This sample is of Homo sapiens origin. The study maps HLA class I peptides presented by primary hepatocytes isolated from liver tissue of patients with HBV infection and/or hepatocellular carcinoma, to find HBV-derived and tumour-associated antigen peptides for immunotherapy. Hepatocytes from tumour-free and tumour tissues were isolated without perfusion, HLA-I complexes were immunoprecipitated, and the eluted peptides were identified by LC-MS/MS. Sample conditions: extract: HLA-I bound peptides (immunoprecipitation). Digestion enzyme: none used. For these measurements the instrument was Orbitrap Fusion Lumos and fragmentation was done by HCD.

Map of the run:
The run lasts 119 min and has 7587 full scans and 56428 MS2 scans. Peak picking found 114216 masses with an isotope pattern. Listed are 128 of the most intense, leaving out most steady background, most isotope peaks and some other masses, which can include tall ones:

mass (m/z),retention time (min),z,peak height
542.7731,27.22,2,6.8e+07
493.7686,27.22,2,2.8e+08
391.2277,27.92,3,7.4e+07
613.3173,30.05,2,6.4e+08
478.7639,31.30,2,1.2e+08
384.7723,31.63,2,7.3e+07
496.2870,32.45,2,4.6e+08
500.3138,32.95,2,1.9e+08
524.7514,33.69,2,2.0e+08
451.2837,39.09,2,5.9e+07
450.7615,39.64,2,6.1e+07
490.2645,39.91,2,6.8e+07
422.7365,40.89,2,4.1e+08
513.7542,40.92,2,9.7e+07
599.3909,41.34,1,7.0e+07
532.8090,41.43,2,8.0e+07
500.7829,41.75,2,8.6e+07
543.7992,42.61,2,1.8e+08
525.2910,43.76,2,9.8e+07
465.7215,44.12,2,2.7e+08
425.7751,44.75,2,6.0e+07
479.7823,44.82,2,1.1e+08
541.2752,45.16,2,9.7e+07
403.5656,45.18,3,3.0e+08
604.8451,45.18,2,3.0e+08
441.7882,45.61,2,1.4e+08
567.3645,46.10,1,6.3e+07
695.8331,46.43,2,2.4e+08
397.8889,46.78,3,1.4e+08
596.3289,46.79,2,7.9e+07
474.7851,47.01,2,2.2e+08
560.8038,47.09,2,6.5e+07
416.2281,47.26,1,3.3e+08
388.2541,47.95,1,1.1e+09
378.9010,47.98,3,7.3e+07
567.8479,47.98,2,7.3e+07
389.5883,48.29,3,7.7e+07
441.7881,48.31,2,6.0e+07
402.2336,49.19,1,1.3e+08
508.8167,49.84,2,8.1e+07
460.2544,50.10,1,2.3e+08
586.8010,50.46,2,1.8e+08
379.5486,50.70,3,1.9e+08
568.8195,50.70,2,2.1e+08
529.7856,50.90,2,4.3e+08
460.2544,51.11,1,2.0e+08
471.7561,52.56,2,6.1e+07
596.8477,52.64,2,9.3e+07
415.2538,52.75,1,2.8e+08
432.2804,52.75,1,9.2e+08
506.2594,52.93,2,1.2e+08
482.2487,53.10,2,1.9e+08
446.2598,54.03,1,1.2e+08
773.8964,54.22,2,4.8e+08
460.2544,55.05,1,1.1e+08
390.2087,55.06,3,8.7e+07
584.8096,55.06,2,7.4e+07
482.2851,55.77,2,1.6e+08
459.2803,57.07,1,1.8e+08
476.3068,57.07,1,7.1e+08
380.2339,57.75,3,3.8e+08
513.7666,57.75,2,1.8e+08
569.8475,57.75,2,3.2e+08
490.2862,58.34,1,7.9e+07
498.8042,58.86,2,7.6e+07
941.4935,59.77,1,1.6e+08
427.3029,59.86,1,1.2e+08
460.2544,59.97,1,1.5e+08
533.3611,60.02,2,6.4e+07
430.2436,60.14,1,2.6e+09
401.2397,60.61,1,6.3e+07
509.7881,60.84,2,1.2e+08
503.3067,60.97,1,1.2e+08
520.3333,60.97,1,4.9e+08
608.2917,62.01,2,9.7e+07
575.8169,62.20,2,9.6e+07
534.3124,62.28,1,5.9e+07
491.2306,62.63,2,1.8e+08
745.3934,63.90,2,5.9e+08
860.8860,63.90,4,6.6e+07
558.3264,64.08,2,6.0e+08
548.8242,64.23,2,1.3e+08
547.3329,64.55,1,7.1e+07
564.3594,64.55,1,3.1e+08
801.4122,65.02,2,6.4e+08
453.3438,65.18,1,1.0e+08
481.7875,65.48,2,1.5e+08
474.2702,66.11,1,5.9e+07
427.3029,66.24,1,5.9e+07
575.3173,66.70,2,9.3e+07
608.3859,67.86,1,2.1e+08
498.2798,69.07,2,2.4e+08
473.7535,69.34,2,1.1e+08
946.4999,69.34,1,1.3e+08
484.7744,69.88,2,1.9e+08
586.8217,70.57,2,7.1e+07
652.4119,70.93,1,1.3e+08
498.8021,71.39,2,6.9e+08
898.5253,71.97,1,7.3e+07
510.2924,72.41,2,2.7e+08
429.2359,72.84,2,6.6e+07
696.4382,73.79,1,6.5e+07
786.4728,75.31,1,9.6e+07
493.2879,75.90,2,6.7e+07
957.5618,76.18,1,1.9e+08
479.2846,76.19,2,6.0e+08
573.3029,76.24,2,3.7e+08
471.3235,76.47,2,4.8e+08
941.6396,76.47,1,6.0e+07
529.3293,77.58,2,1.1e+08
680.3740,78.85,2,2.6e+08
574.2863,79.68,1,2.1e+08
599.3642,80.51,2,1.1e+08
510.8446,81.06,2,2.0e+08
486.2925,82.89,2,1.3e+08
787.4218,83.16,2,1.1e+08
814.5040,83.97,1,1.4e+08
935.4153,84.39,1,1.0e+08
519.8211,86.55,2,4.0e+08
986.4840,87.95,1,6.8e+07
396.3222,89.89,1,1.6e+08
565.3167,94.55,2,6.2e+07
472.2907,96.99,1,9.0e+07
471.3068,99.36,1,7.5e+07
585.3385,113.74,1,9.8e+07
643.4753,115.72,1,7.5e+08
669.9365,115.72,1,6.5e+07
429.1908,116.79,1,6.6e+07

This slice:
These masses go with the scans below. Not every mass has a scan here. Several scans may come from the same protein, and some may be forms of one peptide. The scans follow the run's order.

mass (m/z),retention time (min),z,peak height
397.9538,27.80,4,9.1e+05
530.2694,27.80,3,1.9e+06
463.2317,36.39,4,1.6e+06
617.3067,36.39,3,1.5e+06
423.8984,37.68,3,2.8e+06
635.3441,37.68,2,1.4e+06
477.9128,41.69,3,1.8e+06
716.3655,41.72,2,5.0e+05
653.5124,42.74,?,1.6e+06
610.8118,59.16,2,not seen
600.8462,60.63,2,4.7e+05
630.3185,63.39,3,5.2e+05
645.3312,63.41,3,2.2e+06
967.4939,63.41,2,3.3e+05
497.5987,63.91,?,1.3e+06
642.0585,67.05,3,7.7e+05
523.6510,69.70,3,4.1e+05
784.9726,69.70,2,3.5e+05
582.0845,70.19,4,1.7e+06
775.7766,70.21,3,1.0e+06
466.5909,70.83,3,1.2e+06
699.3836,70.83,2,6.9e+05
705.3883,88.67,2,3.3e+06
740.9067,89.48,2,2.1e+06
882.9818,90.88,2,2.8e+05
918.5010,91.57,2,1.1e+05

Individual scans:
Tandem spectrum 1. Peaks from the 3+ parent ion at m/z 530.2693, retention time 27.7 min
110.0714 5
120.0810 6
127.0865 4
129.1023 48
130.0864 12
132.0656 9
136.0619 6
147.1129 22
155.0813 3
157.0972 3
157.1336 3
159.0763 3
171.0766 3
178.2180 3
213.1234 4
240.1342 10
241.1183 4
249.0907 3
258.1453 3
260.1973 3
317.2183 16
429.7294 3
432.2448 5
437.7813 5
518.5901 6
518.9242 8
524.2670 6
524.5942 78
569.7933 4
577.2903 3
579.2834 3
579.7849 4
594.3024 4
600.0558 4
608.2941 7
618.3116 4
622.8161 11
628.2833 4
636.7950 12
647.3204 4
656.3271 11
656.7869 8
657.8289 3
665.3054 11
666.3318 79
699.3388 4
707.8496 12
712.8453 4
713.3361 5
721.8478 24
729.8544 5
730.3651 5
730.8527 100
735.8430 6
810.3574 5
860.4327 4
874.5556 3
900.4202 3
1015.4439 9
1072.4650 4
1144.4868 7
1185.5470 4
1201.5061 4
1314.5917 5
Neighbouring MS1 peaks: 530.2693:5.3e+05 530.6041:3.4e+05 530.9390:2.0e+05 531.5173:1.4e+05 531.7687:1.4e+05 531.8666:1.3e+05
Explained peaks: 147.1129 y1 +K | 260.1973 y2 +L | 317.2183 y3 +G | 432.2448 y4 +D | 618.3116 y6 +GE | 860.4327 y8 +EL | 594.3024 y11(2+) +NGR | 622.8161 y12(2+) +G | 666.3318 y13(2+) +S | 730.8527 y14(2+) +E | 258.1453 b2 +KE | 579.2834 b11(2+) | 636.7950 b12(2+) +D | 665.3054 b13(2+) +G | 721.8478 b14(2+) +L | 129.1023 y1-H2O | 130.0864 y1-NH3 | 240.1342 b2-H2O | 241.1183 b2-NH3 | 628.2833 b12-NH3(2+) | 656.7869 b13-NH3(2+) | 712.8453 b14-H2O(2+) | 713.3361 b14-NH3(2+) | 524.2670 precursor-H2O(3+) | 524.5942 precursor-NH3(3+) | 579.7849 b11(2+) 13C
Matches:
  KESGNGRELGEDGLK, high
Source protein: Aldehyde dehydrogenase X, mitochondrial (ALDH1B1, P30837)

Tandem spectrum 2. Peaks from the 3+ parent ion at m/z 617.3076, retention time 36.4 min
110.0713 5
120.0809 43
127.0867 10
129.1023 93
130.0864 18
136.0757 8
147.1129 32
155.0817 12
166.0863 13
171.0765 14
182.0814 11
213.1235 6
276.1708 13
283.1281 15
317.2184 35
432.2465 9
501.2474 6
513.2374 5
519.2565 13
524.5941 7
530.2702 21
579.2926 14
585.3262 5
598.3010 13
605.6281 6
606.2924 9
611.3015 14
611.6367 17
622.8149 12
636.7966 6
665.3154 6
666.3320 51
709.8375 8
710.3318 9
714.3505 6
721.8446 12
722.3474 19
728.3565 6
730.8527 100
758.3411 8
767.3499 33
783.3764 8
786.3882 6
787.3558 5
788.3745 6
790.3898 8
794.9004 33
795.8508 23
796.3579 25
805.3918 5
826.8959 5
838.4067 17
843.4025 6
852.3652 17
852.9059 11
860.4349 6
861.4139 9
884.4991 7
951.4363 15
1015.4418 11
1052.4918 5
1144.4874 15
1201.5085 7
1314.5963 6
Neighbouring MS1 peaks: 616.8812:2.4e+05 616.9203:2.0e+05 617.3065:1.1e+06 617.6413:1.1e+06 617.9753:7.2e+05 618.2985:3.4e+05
Compared with scan 1, this peptide measures about 261.11 Da heavier. Shared peaks include that scan's y1, y3, y4, y8, y12(2+), y13(2+) and y14(2+). Moved by the same mass, divided by the ion's charge: that scan's b2 to 519.2565 (b5 here), b11(2+) to 709.8375 (b14(2+) here), b12(2+) to 767.3499 (b15(2+) here).
Explained peaks: 147.1129 y1 +K | 317.2184 y3 +GL | 432.2465 y4 +D | 860.4349 y8 | 622.8149 y12(2+) | 666.3320 y13(2+) +S | 730.8527 y14(2+) +E | 794.9004 y15(2+) +K | 530.2702 y15(3+) | 579.2926 y16(3+) +F | 598.3010 y17(3+) +G | 519.2565 b5 | 606.2924 b6 +S | 709.8375 b14(2+) | 767.3499 b15(2+) +D | 129.1023 y1-H2O | 130.0864 y1-NH3 | 843.4025 y8-NH3 | 721.8446 y14-H2O(2+) | 786.3882 y15-NH3(2+) | 501.2474 b5-H2O | 636.7966 b13-NH3(2+) | 758.3411 b15-H2O(2+) | 611.3015 precursor-H2O(3+) | 611.6367 precursor-NH3(3+) | 276.1708 internal FK | 120.0809 imm F | 722.3474 y14-H2O(2+) 13C
Matches:
  GGFKESGNGRELGEDGLK, high
Source protein: Aldehyde dehydrogenase X, mitochondrial (ALDH1B1, P30837)

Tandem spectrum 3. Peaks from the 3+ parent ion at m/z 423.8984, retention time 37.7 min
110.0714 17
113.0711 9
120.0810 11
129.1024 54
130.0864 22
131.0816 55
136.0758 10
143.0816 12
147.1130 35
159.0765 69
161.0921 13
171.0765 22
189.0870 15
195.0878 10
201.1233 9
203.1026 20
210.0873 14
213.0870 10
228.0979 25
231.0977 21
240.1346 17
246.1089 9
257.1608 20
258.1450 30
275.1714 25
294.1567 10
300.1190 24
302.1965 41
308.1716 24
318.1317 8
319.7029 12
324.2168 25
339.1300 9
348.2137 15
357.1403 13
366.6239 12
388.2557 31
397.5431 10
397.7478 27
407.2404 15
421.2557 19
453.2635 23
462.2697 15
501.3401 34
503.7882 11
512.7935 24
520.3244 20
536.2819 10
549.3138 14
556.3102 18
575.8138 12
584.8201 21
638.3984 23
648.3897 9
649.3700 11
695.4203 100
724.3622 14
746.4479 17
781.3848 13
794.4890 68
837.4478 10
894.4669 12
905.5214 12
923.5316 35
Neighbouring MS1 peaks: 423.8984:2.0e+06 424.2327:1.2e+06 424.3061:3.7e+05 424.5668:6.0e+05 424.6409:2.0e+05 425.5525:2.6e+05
Explained peaks: 147.1130 y1 +K | 275.1714 y2 +Q | 388.2557 y3 +I | 501.3401 y4 +L | 638.3984 y5 +H | 319.7029 y5(2+) | 695.4203 y6 +G | 348.2137 y6(2+) | 794.4890 y7 +V | 397.7478 y7(2+) | 923.5316 y8 +E | 462.2697 y8(2+) | 512.7935 y9(2+) +T | 556.3102 y10(2+) +S | 584.8201 y11(2+) +G | 159.0765 b2 +TG | 246.1089 b3 +S | 129.1024 y1-H2O | 130.0864 y1-NH3 | 257.1608 y2-H2O | 258.1450 y2-NH3 | 905.5214 y8-H2O | 453.2635 y8-H2O(2+) | 503.7882 y9-H2O(2+) | 575.8138 y11-H2O(2+) | 228.0979 b3-H2O | 131.0816 a2 | 161.0921 internal ST-CO | 171.0765 internal ST-H2O | 189.0870 internal ST | 195.0878 internal GH | 203.1026 internal TE-CO | 213.0870 internal TE-H2O | 231.0977 internal TE | 294.1567 internal VGH | 300.1190 internal STE-H2O | 308.1716 internal GHL | 318.1317 internal STE | 407.2404 internal VGHL | 421.2557 internal GHLI | 110.0714 imm H
Matches:
  TGSTEVGHLIQK, high
Source protein: Aldehyde dehydrogenase X, mitochondrial (ALDH1B1, P30837)

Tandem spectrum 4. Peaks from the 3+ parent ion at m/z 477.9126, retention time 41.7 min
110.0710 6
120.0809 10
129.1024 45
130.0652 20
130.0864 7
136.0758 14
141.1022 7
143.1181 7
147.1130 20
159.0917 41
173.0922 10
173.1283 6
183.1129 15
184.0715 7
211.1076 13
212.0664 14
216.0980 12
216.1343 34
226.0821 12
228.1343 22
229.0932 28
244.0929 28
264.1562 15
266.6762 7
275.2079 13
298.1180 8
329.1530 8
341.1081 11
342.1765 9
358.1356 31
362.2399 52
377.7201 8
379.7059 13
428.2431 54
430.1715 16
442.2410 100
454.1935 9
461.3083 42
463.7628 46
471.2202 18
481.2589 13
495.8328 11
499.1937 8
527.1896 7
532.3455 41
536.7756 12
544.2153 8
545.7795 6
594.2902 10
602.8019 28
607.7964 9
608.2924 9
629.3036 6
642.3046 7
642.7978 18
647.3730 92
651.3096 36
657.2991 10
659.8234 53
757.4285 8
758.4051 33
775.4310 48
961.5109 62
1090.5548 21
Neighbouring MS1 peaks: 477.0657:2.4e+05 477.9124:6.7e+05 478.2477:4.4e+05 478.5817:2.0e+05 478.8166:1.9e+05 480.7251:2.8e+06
Explained peaks: 147.1130 y1 +K | 275.2079 y2 +K | 362.2399 y3 +S | 461.3083 y4 +V | 532.3455 y5 +A | 266.6762 y5(2+) | 647.3730 y6 +D | 775.4310 y7 +Q | 961.5109 y8 +W | 481.2589 y8(2+) | 1090.5548 y9 +E | 545.7795 y9(2+) | 602.8019 y10(2+) +N | 659.8234 y11(2+) +N | 228.1343 b2 +IN | 342.1765 b3 +N | 471.2202 b4 +E | 657.2991 b5 +W | 129.1024 y1-H2O | 130.0864 y1-NH3 | 758.4051 y7-NH3 | 379.7059 y7-NH3(2+) | 536.7756 y9-H2O(2+) | 594.2902 y10-NH3(2+) | 651.3096 y11-NH3(2+) | 211.1076 b2-NH3 | 454.1935 b4-NH3 | 629.3036 a5 | 216.0980 internal NE-CO | 216.1343 internal SK | 226.0821 internal NE-H2O | 229.0932 internal NN | 244.0929 internal NE | 358.1356 internal NNE | 430.1715 internal NEW | 544.2153 internal NNEW | 159.0917 imm W
Matches:
  INNEWQDAVSKK, high
Source protein: Aldehyde dehydrogenase X, mitochondrial (ALDH1B1, P30837)

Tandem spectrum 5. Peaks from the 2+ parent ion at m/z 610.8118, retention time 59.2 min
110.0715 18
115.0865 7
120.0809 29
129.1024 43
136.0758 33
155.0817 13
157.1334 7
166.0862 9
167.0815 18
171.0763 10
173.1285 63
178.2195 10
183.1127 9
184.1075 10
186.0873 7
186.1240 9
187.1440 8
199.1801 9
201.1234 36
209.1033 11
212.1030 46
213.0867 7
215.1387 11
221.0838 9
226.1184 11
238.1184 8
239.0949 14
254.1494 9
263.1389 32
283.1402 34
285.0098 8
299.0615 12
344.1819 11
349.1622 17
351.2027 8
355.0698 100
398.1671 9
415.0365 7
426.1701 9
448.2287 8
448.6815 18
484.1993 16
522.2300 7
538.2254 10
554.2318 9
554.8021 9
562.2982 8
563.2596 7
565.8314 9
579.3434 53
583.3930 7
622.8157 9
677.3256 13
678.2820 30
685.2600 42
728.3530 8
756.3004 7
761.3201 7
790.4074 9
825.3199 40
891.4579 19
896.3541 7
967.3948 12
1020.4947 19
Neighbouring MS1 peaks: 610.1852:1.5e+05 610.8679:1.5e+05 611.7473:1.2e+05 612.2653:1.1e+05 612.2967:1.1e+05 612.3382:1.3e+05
Explained peaks: 166.0862 y1 +F | 263.1389 y2 +P | 562.2982 y5 +NGK | 677.3256 y6 +D | 790.4074 y7 +L | 891.4579 y8 +T | 1020.4947 y9 +E | 201.1234 b2 +SL | 183.1127 b2-H2O | 173.1285 a2 | 344.1819 internal LET | 120.0809 imm F
Matches:
  SLETLDNGKPF, high
Source protein: Aldehyde dehydrogenase X, mitochondrial (ALDH1B1, P30837)

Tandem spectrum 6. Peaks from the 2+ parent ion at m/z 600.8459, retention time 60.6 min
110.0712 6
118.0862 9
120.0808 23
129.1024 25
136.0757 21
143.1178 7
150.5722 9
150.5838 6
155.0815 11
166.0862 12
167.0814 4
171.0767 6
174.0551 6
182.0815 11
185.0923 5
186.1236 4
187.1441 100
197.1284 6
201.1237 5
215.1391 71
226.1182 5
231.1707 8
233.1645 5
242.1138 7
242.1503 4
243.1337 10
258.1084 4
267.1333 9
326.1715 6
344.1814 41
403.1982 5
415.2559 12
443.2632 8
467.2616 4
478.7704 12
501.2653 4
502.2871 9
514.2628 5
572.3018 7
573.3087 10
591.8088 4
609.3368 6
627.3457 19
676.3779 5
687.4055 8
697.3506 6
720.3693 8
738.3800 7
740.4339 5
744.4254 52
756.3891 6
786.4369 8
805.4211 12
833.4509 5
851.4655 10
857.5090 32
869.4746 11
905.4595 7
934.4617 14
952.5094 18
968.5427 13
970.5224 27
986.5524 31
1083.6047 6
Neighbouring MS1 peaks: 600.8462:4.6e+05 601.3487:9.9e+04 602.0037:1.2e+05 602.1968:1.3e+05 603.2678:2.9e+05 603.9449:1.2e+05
Explained peaks: 118.0862 y1 +V | 231.1707 y2 +I | 415.2559 y4 +PS | 502.2871 y5 +S | 687.4055 y7 +GK | 744.4254 y8 +G | 857.5090 y9 +L | 986.5524 y10 +E | 215.1391 b2 +TL | 344.1814 b3 +E | 786.4369 b8 | 970.5224 b10 +PS | 1083.6047 b11 +I | 968.5427 y10-H2O | 197.1284 b2-H2O | 326.1715 b3-H2O | 952.5094 b10-H2O | 187.1441 a2 | 167.0814 internal SP-H2O | 185.0923 internal SP | 186.1236 internal GK | 201.1237 internal SI | 243.1337 internal LE
Matches:
  TLELGGKSPSIV, high
Source protein: Aldehyde dehydrogenase X, mitochondrial (ALDH1B1, P30837)

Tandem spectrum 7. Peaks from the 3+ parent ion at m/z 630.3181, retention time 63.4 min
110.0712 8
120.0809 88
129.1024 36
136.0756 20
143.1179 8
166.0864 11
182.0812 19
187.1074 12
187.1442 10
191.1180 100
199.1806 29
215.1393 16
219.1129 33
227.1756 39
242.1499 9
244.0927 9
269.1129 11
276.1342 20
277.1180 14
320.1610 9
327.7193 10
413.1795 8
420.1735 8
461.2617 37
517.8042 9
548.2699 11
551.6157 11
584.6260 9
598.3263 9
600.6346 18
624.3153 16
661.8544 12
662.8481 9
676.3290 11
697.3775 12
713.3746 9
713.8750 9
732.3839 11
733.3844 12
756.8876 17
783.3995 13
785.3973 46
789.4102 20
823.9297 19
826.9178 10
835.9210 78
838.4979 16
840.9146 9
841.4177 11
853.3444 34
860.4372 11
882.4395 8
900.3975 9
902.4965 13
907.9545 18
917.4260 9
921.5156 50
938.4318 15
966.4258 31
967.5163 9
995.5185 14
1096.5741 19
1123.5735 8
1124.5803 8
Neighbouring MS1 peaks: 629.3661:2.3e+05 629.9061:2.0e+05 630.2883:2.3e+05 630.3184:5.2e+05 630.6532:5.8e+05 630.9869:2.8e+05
Explained peaks: 420.1735 y5 | 548.2699 y6 +K | 676.3290 y7 +Q | 789.4102 y8 +I | 902.4965 y9 +L | 1096.5741 y11 +GH | 598.3263 y12(2+) +V | 662.8481 y13(2+) +E | 713.3746 y14(2+) +T | 756.8876 y15(2+) +S | 785.3973 y16(2+) +G | 835.9210 y17(2+) +T | 219.1129 b2 +AF | 320.1610 b3 +T | 826.9178 y17-H2O(2+) | 191.1180 a2 | 624.3153 precursor-H2O(3+) | 199.1806 internal LI-CO | 227.1756 internal LI | 242.1499 internal IQ | 244.0927 internal AGD | 110.0712 imm H | 120.0809 imm F | 713.8750 y14(2+) 13C
Matches:
  AFTGSTEVGHLIQKAAGDS, high
Source protein: Aldehyde dehydrogenase X, mitochondrial (ALDH1B1, P30837)

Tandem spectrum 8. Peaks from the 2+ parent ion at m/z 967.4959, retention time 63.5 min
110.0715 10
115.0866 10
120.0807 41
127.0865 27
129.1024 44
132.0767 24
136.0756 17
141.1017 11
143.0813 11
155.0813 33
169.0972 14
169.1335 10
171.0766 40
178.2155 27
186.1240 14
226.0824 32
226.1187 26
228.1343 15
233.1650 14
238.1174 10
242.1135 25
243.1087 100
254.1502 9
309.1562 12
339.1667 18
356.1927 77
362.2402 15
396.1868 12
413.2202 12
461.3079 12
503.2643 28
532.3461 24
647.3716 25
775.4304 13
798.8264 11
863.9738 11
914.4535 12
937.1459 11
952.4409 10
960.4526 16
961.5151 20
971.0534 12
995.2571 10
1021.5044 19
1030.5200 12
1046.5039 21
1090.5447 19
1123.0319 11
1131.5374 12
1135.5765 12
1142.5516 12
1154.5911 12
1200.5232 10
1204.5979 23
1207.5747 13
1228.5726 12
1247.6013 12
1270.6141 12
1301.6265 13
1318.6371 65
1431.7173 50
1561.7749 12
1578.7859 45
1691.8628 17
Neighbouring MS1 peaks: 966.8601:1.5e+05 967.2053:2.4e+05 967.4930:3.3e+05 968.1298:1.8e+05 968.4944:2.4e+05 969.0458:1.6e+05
Against scan 4, the neutral mass is about 502.26 Da heavier. The peaks in common include scan 4's y3, y4, y5, y6, y7, y8 and y9.
Explained peaks: 362.2402 y3 +SKK | 461.3079 y4 +V | 532.3461 y5 +A | 647.3716 y6 +D | 775.4304 y7 +Q | 961.5151 y8 +W | 1090.5447 y9 +E | 1204.5979 y10 +N | 1318.6371 y11 +N | 1431.7173 y12 +I | 1578.7859 y13 +F | 1691.8628 y14 +L | 243.1087 b2 +NQ | 356.1927 b3 +L | 503.2643 b4 +F | 129.1024 y1-H2O | 1301.6265 y11-NH3 | 1561.7749 y13-NH3 | 226.0824 b2-NH3 | 339.1667 b3-NH3 | 228.1343 internal IN | 120.0807 imm F
Matches:
  NQLFINNEWQDAVSKK, high
Source protein: Aldehyde dehydrogenase X, mitochondrial (ALDH1B1, P30837)

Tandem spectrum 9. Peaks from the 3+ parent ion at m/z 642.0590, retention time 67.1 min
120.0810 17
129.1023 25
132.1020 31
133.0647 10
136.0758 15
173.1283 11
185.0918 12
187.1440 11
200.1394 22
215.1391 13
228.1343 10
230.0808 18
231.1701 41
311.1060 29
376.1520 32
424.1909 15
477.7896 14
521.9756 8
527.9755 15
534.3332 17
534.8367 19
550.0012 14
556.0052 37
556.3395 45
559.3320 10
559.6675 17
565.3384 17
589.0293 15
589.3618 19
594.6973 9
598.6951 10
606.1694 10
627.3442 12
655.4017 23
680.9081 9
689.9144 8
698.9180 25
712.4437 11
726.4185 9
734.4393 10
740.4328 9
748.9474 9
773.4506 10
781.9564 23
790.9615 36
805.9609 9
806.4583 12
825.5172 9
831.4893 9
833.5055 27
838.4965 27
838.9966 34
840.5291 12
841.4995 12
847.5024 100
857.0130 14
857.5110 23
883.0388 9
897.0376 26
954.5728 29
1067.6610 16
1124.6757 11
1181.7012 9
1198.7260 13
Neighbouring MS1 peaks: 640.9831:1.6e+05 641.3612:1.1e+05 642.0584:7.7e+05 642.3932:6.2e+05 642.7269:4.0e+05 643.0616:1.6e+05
Explained peaks: 132.1020 y1 +L | 231.1701 y2 +V | 857.5110 y9 | 228.1343 b2 +NL | 712.4437 b6 | 954.5728 b8 +LE | 477.7896 b8(2+) | 1067.6610 b9 +L | 534.3332 b9(2+) | 1124.6757 b10 +G | 1181.7012 b11 +G | 655.4017 b12(2+) +K | 698.9180 b13(2+) +S | 790.9615 b15(2+) +PS | 847.5024 b16(2+) +I | 897.0376 b17(2+) +V | 689.9144 b13-H2O(2+) | 781.9564 b15-H2O(2+) | 838.4965 b16-H2O(2+) | 838.9966 b16-NH3(2+) | 200.1394 a2 | 185.0918 internal SP | 187.1440 internal TL-CO | 215.1391 internal TL | 534.8367 b9(2+) 13C
Matches:
  NLKRVTLELGGKSPSIVL, high
Source protein: Aldehyde dehydrogenase X, mitochondrial (ALDH1B1, P30837)

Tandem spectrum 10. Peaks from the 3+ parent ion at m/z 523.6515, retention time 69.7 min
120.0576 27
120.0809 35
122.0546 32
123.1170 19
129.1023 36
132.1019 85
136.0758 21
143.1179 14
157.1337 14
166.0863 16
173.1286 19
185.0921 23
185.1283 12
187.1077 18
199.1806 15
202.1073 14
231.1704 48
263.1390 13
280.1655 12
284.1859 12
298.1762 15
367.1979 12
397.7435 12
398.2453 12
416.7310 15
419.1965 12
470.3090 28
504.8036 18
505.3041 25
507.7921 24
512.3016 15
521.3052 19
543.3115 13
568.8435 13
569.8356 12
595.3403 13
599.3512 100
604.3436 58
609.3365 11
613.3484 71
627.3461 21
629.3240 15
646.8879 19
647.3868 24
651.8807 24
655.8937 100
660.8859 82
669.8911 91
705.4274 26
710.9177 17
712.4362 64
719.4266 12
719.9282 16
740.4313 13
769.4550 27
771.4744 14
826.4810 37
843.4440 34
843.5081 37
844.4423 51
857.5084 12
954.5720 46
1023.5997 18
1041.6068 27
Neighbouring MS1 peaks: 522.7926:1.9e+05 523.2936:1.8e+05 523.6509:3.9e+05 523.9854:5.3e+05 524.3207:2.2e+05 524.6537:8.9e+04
Compared with scan 9, this peptide measures about 355.22 Da lighter. Recurring here: scan 9's y1, y2 and y9. Shifted by that mass, divided by the ion's charge: that scan's b8 to 599.3512 (b5 here), b9 to 712.4362 (b6 here), b10 to 769.4550 (b7 here), b11 to 826.4810 (b8 here), b13(2+) to 521.3052 (b10(2+) here).
Explained peaks: 132.1019 y1 +L | 231.1704 y2 +V | 857.5084 y9 | 470.3090 b4 | 599.3512 b5 +E | 712.4362 b6 +L | 769.4550 b7 +G | 826.4810 b8 +G | 954.5720 b9 +K | 1041.6068 b10 +S | 521.3052 b10(2+) | 569.8356 b11(2+) +P | 613.3484 b12(2+) +S | 669.8911 b13(2+) +I | 719.4266 b14(2+) +V | 120.0809 b2-NH3(2+) | 1023.5997 b10-H2O | 512.3016 b10-H2O(2+) | 604.3436 b12-H2O(2+) | 660.8859 b13-H2O(2+) | 710.9177 b14-NH3(2+) | 185.0921 internal SP | 280.1655 internal PSI-H2O | 298.1762 internal PSI | 719.9282 b14(2+) 13C
Matches:
  RVTLELGGKSPSIVL, high
Source protein: Aldehyde dehydrogenase X, mitochondrial (ALDH1B1, P30837)

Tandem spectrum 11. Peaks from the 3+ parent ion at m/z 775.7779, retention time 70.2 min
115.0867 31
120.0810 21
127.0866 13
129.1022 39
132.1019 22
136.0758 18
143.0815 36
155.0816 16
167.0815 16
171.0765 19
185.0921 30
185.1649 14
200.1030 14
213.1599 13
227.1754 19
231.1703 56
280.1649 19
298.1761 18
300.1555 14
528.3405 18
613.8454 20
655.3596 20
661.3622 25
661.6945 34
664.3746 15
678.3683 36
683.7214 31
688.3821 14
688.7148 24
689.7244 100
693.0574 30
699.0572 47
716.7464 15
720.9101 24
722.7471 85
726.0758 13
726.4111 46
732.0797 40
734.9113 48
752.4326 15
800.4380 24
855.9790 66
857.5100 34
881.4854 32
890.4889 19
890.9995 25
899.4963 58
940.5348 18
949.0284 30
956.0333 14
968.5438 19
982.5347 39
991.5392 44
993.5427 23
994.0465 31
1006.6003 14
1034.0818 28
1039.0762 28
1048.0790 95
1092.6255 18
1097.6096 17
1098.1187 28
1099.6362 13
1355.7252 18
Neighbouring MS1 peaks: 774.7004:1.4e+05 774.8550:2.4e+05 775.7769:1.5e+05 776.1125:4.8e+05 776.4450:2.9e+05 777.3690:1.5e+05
Relative to scan 9, the neutral mass is about 401.16 Da heavier. Shared peaks include that scan's y1, y2 and y9. Shifted by that mass, divided by the ion's charge: scan 9's b8 to 1355.7252 (b13 here), b8(2+) to 678.3683 (b13(2+) here), b9(2+) to 734.9113 (b14(2+) here), b12(2+) to 855.9790 (b17(2+) here), b13(2+) to 899.4963 (b18(2+) here).
Explained peaks: 132.1019 y1 +L | 231.1703 y2 +V | 528.3405 y5 +PSI | 857.5100 y9 | 1099.6362 y11 +EL | 143.0815 b2 +AA | 200.1030 b3 +G | 613.8454 b12(2+) | 1355.7252 b13 +E | 678.3683 b13(2+) | 734.9113 b14(2+) +L | 855.9790 b17(2+) +GGK | 899.4963 b18(2+) +S | 991.5392 b20(2+) +PS | 1048.0790 b21(2+) +I | 1097.6096 b22(2+) +V | 213.1599 y2-H2O | 890.4889 b18-H2O(2+) | 982.5347 b20-H2O(2+) | 1039.0762 b21-H2O(2+) | 115.0867 a2 | 280.1649 internal PSI-H2O | 298.1761 internal PSI | 300.1555 internal ELG | 1098.1187 b22(2+) 13C
Matches:
  AAGDSNLKRVTLELGGKSPSIVL, fairly high
Source protein: Aldehyde dehydrogenase X, mitochondrial (ALDH1B1, P30837)

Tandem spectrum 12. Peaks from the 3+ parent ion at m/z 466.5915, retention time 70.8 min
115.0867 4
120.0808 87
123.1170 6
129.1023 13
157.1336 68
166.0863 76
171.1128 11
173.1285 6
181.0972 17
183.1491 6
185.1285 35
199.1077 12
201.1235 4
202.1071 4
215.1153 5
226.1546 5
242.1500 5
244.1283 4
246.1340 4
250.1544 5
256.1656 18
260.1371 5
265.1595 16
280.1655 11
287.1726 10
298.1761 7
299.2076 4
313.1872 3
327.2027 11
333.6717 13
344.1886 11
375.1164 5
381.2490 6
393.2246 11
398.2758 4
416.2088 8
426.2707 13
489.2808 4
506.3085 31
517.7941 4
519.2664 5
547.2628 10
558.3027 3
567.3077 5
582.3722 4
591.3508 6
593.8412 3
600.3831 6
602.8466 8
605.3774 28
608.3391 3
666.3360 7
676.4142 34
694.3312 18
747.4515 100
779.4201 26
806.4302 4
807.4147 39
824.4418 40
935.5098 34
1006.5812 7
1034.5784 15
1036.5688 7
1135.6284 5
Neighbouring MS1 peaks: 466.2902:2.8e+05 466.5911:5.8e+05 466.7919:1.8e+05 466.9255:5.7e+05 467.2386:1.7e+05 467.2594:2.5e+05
Explained peaks: 166.0863 y1 +F | 591.3508 y5 | 547.2628 b5 | 694.3312 b6 +F | 807.4147 b7 +I | 935.5098 b8 +K | 567.3077 b10(2+) +PT | 287.1726 y5-H2O(2+) | 558.3027 b10-H2O(2+) | 519.2664 a5 | 666.3360 a6 | 779.4201 a7 | 280.1655 internal PTV-H2O | 298.1761 internal PTV | 327.2027 internal KPT | 426.2707 internal KPTV | 120.0808 imm F
Matches:
  GERGFFIKPTVF, high
Source protein: Aldehyde dehydrogenase X, mitochondrial (ALDH1B1, P30837)

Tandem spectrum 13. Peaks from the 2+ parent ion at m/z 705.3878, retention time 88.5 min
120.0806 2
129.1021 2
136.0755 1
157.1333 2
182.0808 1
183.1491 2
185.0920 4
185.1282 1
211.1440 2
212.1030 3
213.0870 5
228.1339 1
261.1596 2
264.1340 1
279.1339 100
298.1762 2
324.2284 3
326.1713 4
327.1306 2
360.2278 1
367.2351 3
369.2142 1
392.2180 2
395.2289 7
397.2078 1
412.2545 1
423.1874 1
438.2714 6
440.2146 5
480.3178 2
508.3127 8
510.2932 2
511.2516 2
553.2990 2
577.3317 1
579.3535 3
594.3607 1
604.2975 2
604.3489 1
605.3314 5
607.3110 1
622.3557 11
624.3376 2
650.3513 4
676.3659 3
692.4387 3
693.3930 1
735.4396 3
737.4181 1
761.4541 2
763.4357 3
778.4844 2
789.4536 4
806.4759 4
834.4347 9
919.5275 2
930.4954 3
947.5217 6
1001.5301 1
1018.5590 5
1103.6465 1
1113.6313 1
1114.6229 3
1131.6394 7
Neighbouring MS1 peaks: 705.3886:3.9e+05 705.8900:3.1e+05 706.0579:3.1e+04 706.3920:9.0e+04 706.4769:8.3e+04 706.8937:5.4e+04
Explained peaks: 182.0808 y1 +Y | 279.1339 y2 +P | 392.2180 y3 +I | 604.2975 y5 +PD | 185.1282 b2 +AL | 369.2142 b4 +PS | 579.3535 b6 +PI | 692.4387 b7 +L | 806.4759 b8 +N | 1018.5590 b10 +PD | 1131.6394 b11 +I | 789.4536 b8-NH3 | 1001.5301 b10-NH3 | 1113.6313 b11-H2O | 1114.6229 b11-NH3 | 157.1333 a2 | 778.4844 a8 | 1103.6465 a11 | 183.1491 internal LP-CO | 185.0920 internal PS | 211.1440 internal LP | 212.1030 internal NP | 213.0870 internal PD | 228.1339 internal LN | 298.1762 internal LPS | 324.2284 internal PIL | 326.1713 internal PDI | 327.1306 internal NPD | 395.2289 internal LPSP | 438.2714 internal PILN | 440.2146 internal LNPD | 508.3127 internal PSPIL | 622.3557 internal PSPILN | 650.3513 internal PILNPD | 136.0755 imm Y
Matches:
  ALPSPILNPDIPY, high
Source protein: Aldehyde dehydrogenase X, mitochondrial (ALDH1B1, P30837)

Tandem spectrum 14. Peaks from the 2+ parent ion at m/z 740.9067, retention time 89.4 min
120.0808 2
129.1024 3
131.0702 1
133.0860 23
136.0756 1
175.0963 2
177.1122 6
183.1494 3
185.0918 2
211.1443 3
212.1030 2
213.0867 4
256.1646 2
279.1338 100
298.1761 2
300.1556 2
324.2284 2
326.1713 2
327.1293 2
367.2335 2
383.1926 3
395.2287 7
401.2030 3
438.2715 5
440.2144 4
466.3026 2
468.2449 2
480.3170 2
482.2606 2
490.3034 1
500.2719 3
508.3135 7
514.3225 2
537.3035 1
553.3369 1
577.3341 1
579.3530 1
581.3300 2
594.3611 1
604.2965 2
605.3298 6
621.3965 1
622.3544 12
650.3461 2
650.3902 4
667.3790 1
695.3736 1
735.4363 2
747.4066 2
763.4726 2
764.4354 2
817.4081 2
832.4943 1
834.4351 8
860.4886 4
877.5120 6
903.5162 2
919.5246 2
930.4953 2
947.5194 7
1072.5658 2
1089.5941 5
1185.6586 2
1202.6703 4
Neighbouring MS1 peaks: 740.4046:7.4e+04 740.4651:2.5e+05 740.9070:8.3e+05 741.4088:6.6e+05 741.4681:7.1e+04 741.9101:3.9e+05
Compared with scan 13, this peptide measures about 71.04 Da heavier. Shared peaks include that scan's y2 and y5. Moved by the same mass: that scan's b2 to 256.1646 (b3 here), b6 to 650.3902 (b7 here), b7 to 763.4726 (b8 here), b8 to 877.5120 (b9 here), b10 to 1089.5941 (b11 here).
Explained peaks: 279.1338 y2 +PY | 604.2965 y5 +PDI | 256.1646 b3 +AAL | 537.3035 b6 +PSP | 650.3902 b7 +I | 763.4726 b8 +L | 877.5120 b9 +N | 1089.5941 b11 +PD | 1202.6703 b12 +I | 860.4886 b9-NH3 | 1072.5658 b11-NH3 | 1185.6586 b12-NH3 | 183.1494 internal LP-CO | 185.0918 internal PS | 211.1443 internal LP | 212.1030 internal NP | 213.0867 internal PD | 298.1761 internal LPS | 324.2284 internal PIL | 326.1713 internal PDI | 327.1293 internal NPD | 395.2287 internal LPSP | 438.2715 internal PILN | 440.2144 internal LNPD | 508.3135 internal PSPIL | 622.3544 internal PSPILN | 650.3461 internal PILNPD | 136.0756 imm Y
Matches:
  AALPSPILNPDIPY, high
Source protein: Aldehyde dehydrogenase X, mitochondrial (ALDH1B1, P30837)

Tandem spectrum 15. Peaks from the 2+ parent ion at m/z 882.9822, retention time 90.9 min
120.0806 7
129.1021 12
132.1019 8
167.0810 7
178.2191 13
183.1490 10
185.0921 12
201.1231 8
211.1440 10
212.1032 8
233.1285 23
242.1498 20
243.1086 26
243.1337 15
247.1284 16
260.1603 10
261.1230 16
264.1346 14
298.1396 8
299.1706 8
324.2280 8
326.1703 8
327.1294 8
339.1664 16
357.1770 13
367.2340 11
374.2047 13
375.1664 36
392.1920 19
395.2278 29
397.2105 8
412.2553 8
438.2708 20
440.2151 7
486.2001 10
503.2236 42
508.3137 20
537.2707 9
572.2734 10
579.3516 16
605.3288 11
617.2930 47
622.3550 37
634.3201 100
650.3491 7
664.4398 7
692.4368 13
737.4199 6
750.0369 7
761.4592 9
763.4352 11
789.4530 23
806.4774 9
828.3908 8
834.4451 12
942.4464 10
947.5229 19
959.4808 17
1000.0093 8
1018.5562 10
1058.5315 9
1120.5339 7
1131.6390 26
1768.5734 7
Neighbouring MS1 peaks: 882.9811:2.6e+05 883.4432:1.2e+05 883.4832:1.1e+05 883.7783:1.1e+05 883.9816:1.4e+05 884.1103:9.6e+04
Relative to scan 13, this peptide measures about 355.19 Da heavier. Shared peaks include scan 13's b6, b7, b8, b10 and b11. Moved by the same mass: scan 13's y1 to 537.2707 (y4 here), y2 to 634.3201 (y5 here), y5 to 959.4808 (y8 here).
Explained peaks: 132.1019 y1 +L | 260.1603 y2 +Q | 374.2047 y3 +N | 537.2707 y4 +Y | 634.3201 y5 +P | 959.4808 y8 +PDI | 579.3516 b6 | 692.4368 b7 +L | 806.4774 b8 +N | 1018.5562 b10 +PD | 1131.6390 b11 +I | 242.1498 y2-H2O | 243.1337 y2-NH3 | 357.1770 y3-NH3 | 617.2930 y5-NH3 | 942.4464 y8-NH3 | 789.4530 b8-NH3 | 664.4398 a7 | 324.2280 internal PIL | 326.1703 internal PDI | 327.1294 internal NPD | 375.1664 internal PYN | 395.2278 internal LPSP | 438.2708 internal PILN | 440.2151 internal LNPD | 503.2236 internal PYNQ | 508.3137 internal PSPIL | 622.3550 internal PSPILN | 650.3491 internal PILNPD
Matches:
  ALPSPILNPDIPYNQL, high
Source protein: Aldehyde dehydrogenase X, mitochondrial (ALDH1B1, P30837)

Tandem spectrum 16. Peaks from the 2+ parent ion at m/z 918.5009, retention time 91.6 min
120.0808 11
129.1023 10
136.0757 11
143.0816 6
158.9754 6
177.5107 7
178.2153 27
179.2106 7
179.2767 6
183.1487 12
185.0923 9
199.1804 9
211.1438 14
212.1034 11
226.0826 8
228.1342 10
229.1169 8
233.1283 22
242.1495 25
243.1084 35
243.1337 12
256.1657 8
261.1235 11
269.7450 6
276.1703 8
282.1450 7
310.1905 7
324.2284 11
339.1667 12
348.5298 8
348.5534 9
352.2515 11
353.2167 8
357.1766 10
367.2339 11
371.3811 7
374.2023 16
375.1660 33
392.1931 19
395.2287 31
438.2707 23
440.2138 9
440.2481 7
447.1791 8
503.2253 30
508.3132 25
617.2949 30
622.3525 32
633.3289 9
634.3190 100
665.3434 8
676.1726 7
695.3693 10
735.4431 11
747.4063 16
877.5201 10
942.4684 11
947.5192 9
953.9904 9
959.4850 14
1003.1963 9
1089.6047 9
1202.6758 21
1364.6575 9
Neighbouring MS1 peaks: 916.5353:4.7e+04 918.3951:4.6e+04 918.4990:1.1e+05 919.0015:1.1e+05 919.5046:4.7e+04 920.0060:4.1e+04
Compared with scan 15, this peptide measures about 71.04 Da heavier. The peaks in common include that scan's y3, y5 and y8. Moved by the same mass: scan 15's b8 to 877.5201 (b9 here), b10 to 1089.6047 (b11 here), b11 to 1202.6758 (b12 here).
Explained peaks: 374.2023 y3 +NQL | 634.3190 y5 +PY | 747.4063 y6 +I | 959.4850 y8 +PD | 143.0816 b2 +AA | 256.1657 b3 +L | 353.2167 b4 +P | 440.2481 b5 +S | 877.5201 b9 | 1089.6047 b11 +PD | 1202.6758 b12 +I | 242.1495 y2-H2O | 243.1337 y2-NH3 | 357.1766 y3-NH3 | 617.2949 y5-NH3 | 942.4684 y8-NH3 | 282.1450 internal PSP | 324.2284 internal PIL | 375.1660 internal PYN | 395.2287 internal LPSP | 438.2707 internal PILN | 440.2138 internal LNPD | 503.2253 internal PYNQ | 508.3132 internal PSPIL | 622.3525 internal PSPILN | 136.0757 imm Y
Matches:
  AALPSPILNPDIPYNQL, high
Source protein: Aldehyde dehydrogenase X, mitochondrial (ALDH1B1, P30837)

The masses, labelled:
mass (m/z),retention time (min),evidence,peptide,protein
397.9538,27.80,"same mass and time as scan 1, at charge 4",KESGNGRELGEDGLK,ALDH1B1
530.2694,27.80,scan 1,KESGNGRELGEDGLK,ALDH1B1
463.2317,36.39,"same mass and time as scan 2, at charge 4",GGFKESGNGRELGEDGLK,ALDH1B1
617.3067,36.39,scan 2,GGFKESGNGRELGEDGLK,ALDH1B1
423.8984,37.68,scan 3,TGSTEVGHLIQK,ALDH1B1
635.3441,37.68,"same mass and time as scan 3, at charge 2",TGSTEVGHLIQK,ALDH1B1
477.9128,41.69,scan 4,INNEWQDAVSKK,ALDH1B1
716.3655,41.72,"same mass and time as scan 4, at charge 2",INNEWQDAVSKK,ALDH1B1
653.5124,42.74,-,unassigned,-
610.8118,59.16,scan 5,SLETLDNGKPF,ALDH1B1
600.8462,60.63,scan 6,TLELGGKSPSIV,ALDH1B1
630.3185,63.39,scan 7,AFTGSTEVGHLIQKAAGDS,ALDH1B1
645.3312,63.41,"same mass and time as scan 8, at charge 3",NQLFINNEWQDAVSKK,ALDH1B1
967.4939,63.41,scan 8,NQLFINNEWQDAVSKK,ALDH1B1
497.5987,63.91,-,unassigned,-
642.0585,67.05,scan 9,NLKRVTLELGGKSPSIVL,ALDH1B1
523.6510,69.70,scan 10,RVTLELGGKSPSIVL,ALDH1B1
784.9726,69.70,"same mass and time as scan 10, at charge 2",RVTLELGGKSPSIVL,ALDH1B1
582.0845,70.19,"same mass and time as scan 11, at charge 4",AAGDSNLKRVTLELGGKSPSIVL,ALDH1B1
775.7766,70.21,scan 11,AAGDSNLKRVTLELGGKSPSIVL,ALDH1B1
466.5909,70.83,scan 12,GERGFFIKPTVF,ALDH1B1
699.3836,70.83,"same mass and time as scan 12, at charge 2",GERGFFIKPTVF,ALDH1B1
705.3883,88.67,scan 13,ALPSPILNPDIPY,ALDH1B1
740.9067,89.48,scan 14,AALPSPILNPDIPY,ALDH1B1
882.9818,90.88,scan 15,ALPSPILNPDIPYNQL,ALDH1B1
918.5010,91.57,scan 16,AALPSPILNPDIPYNQL,ALDH1B1

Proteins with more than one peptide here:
- Scans 1, 2, 3, 4, 5, 6, 7, 8, 9, 10, 11, 12, 13, 14, 15 and 16: 16 peptides of Aldehyde dehydrogenase X, mitochondrial (ALDH1B1, P30837). These scans cover residues 23-52, 121-131, 259-295, 392-403 and 483-500 of its 517 residues.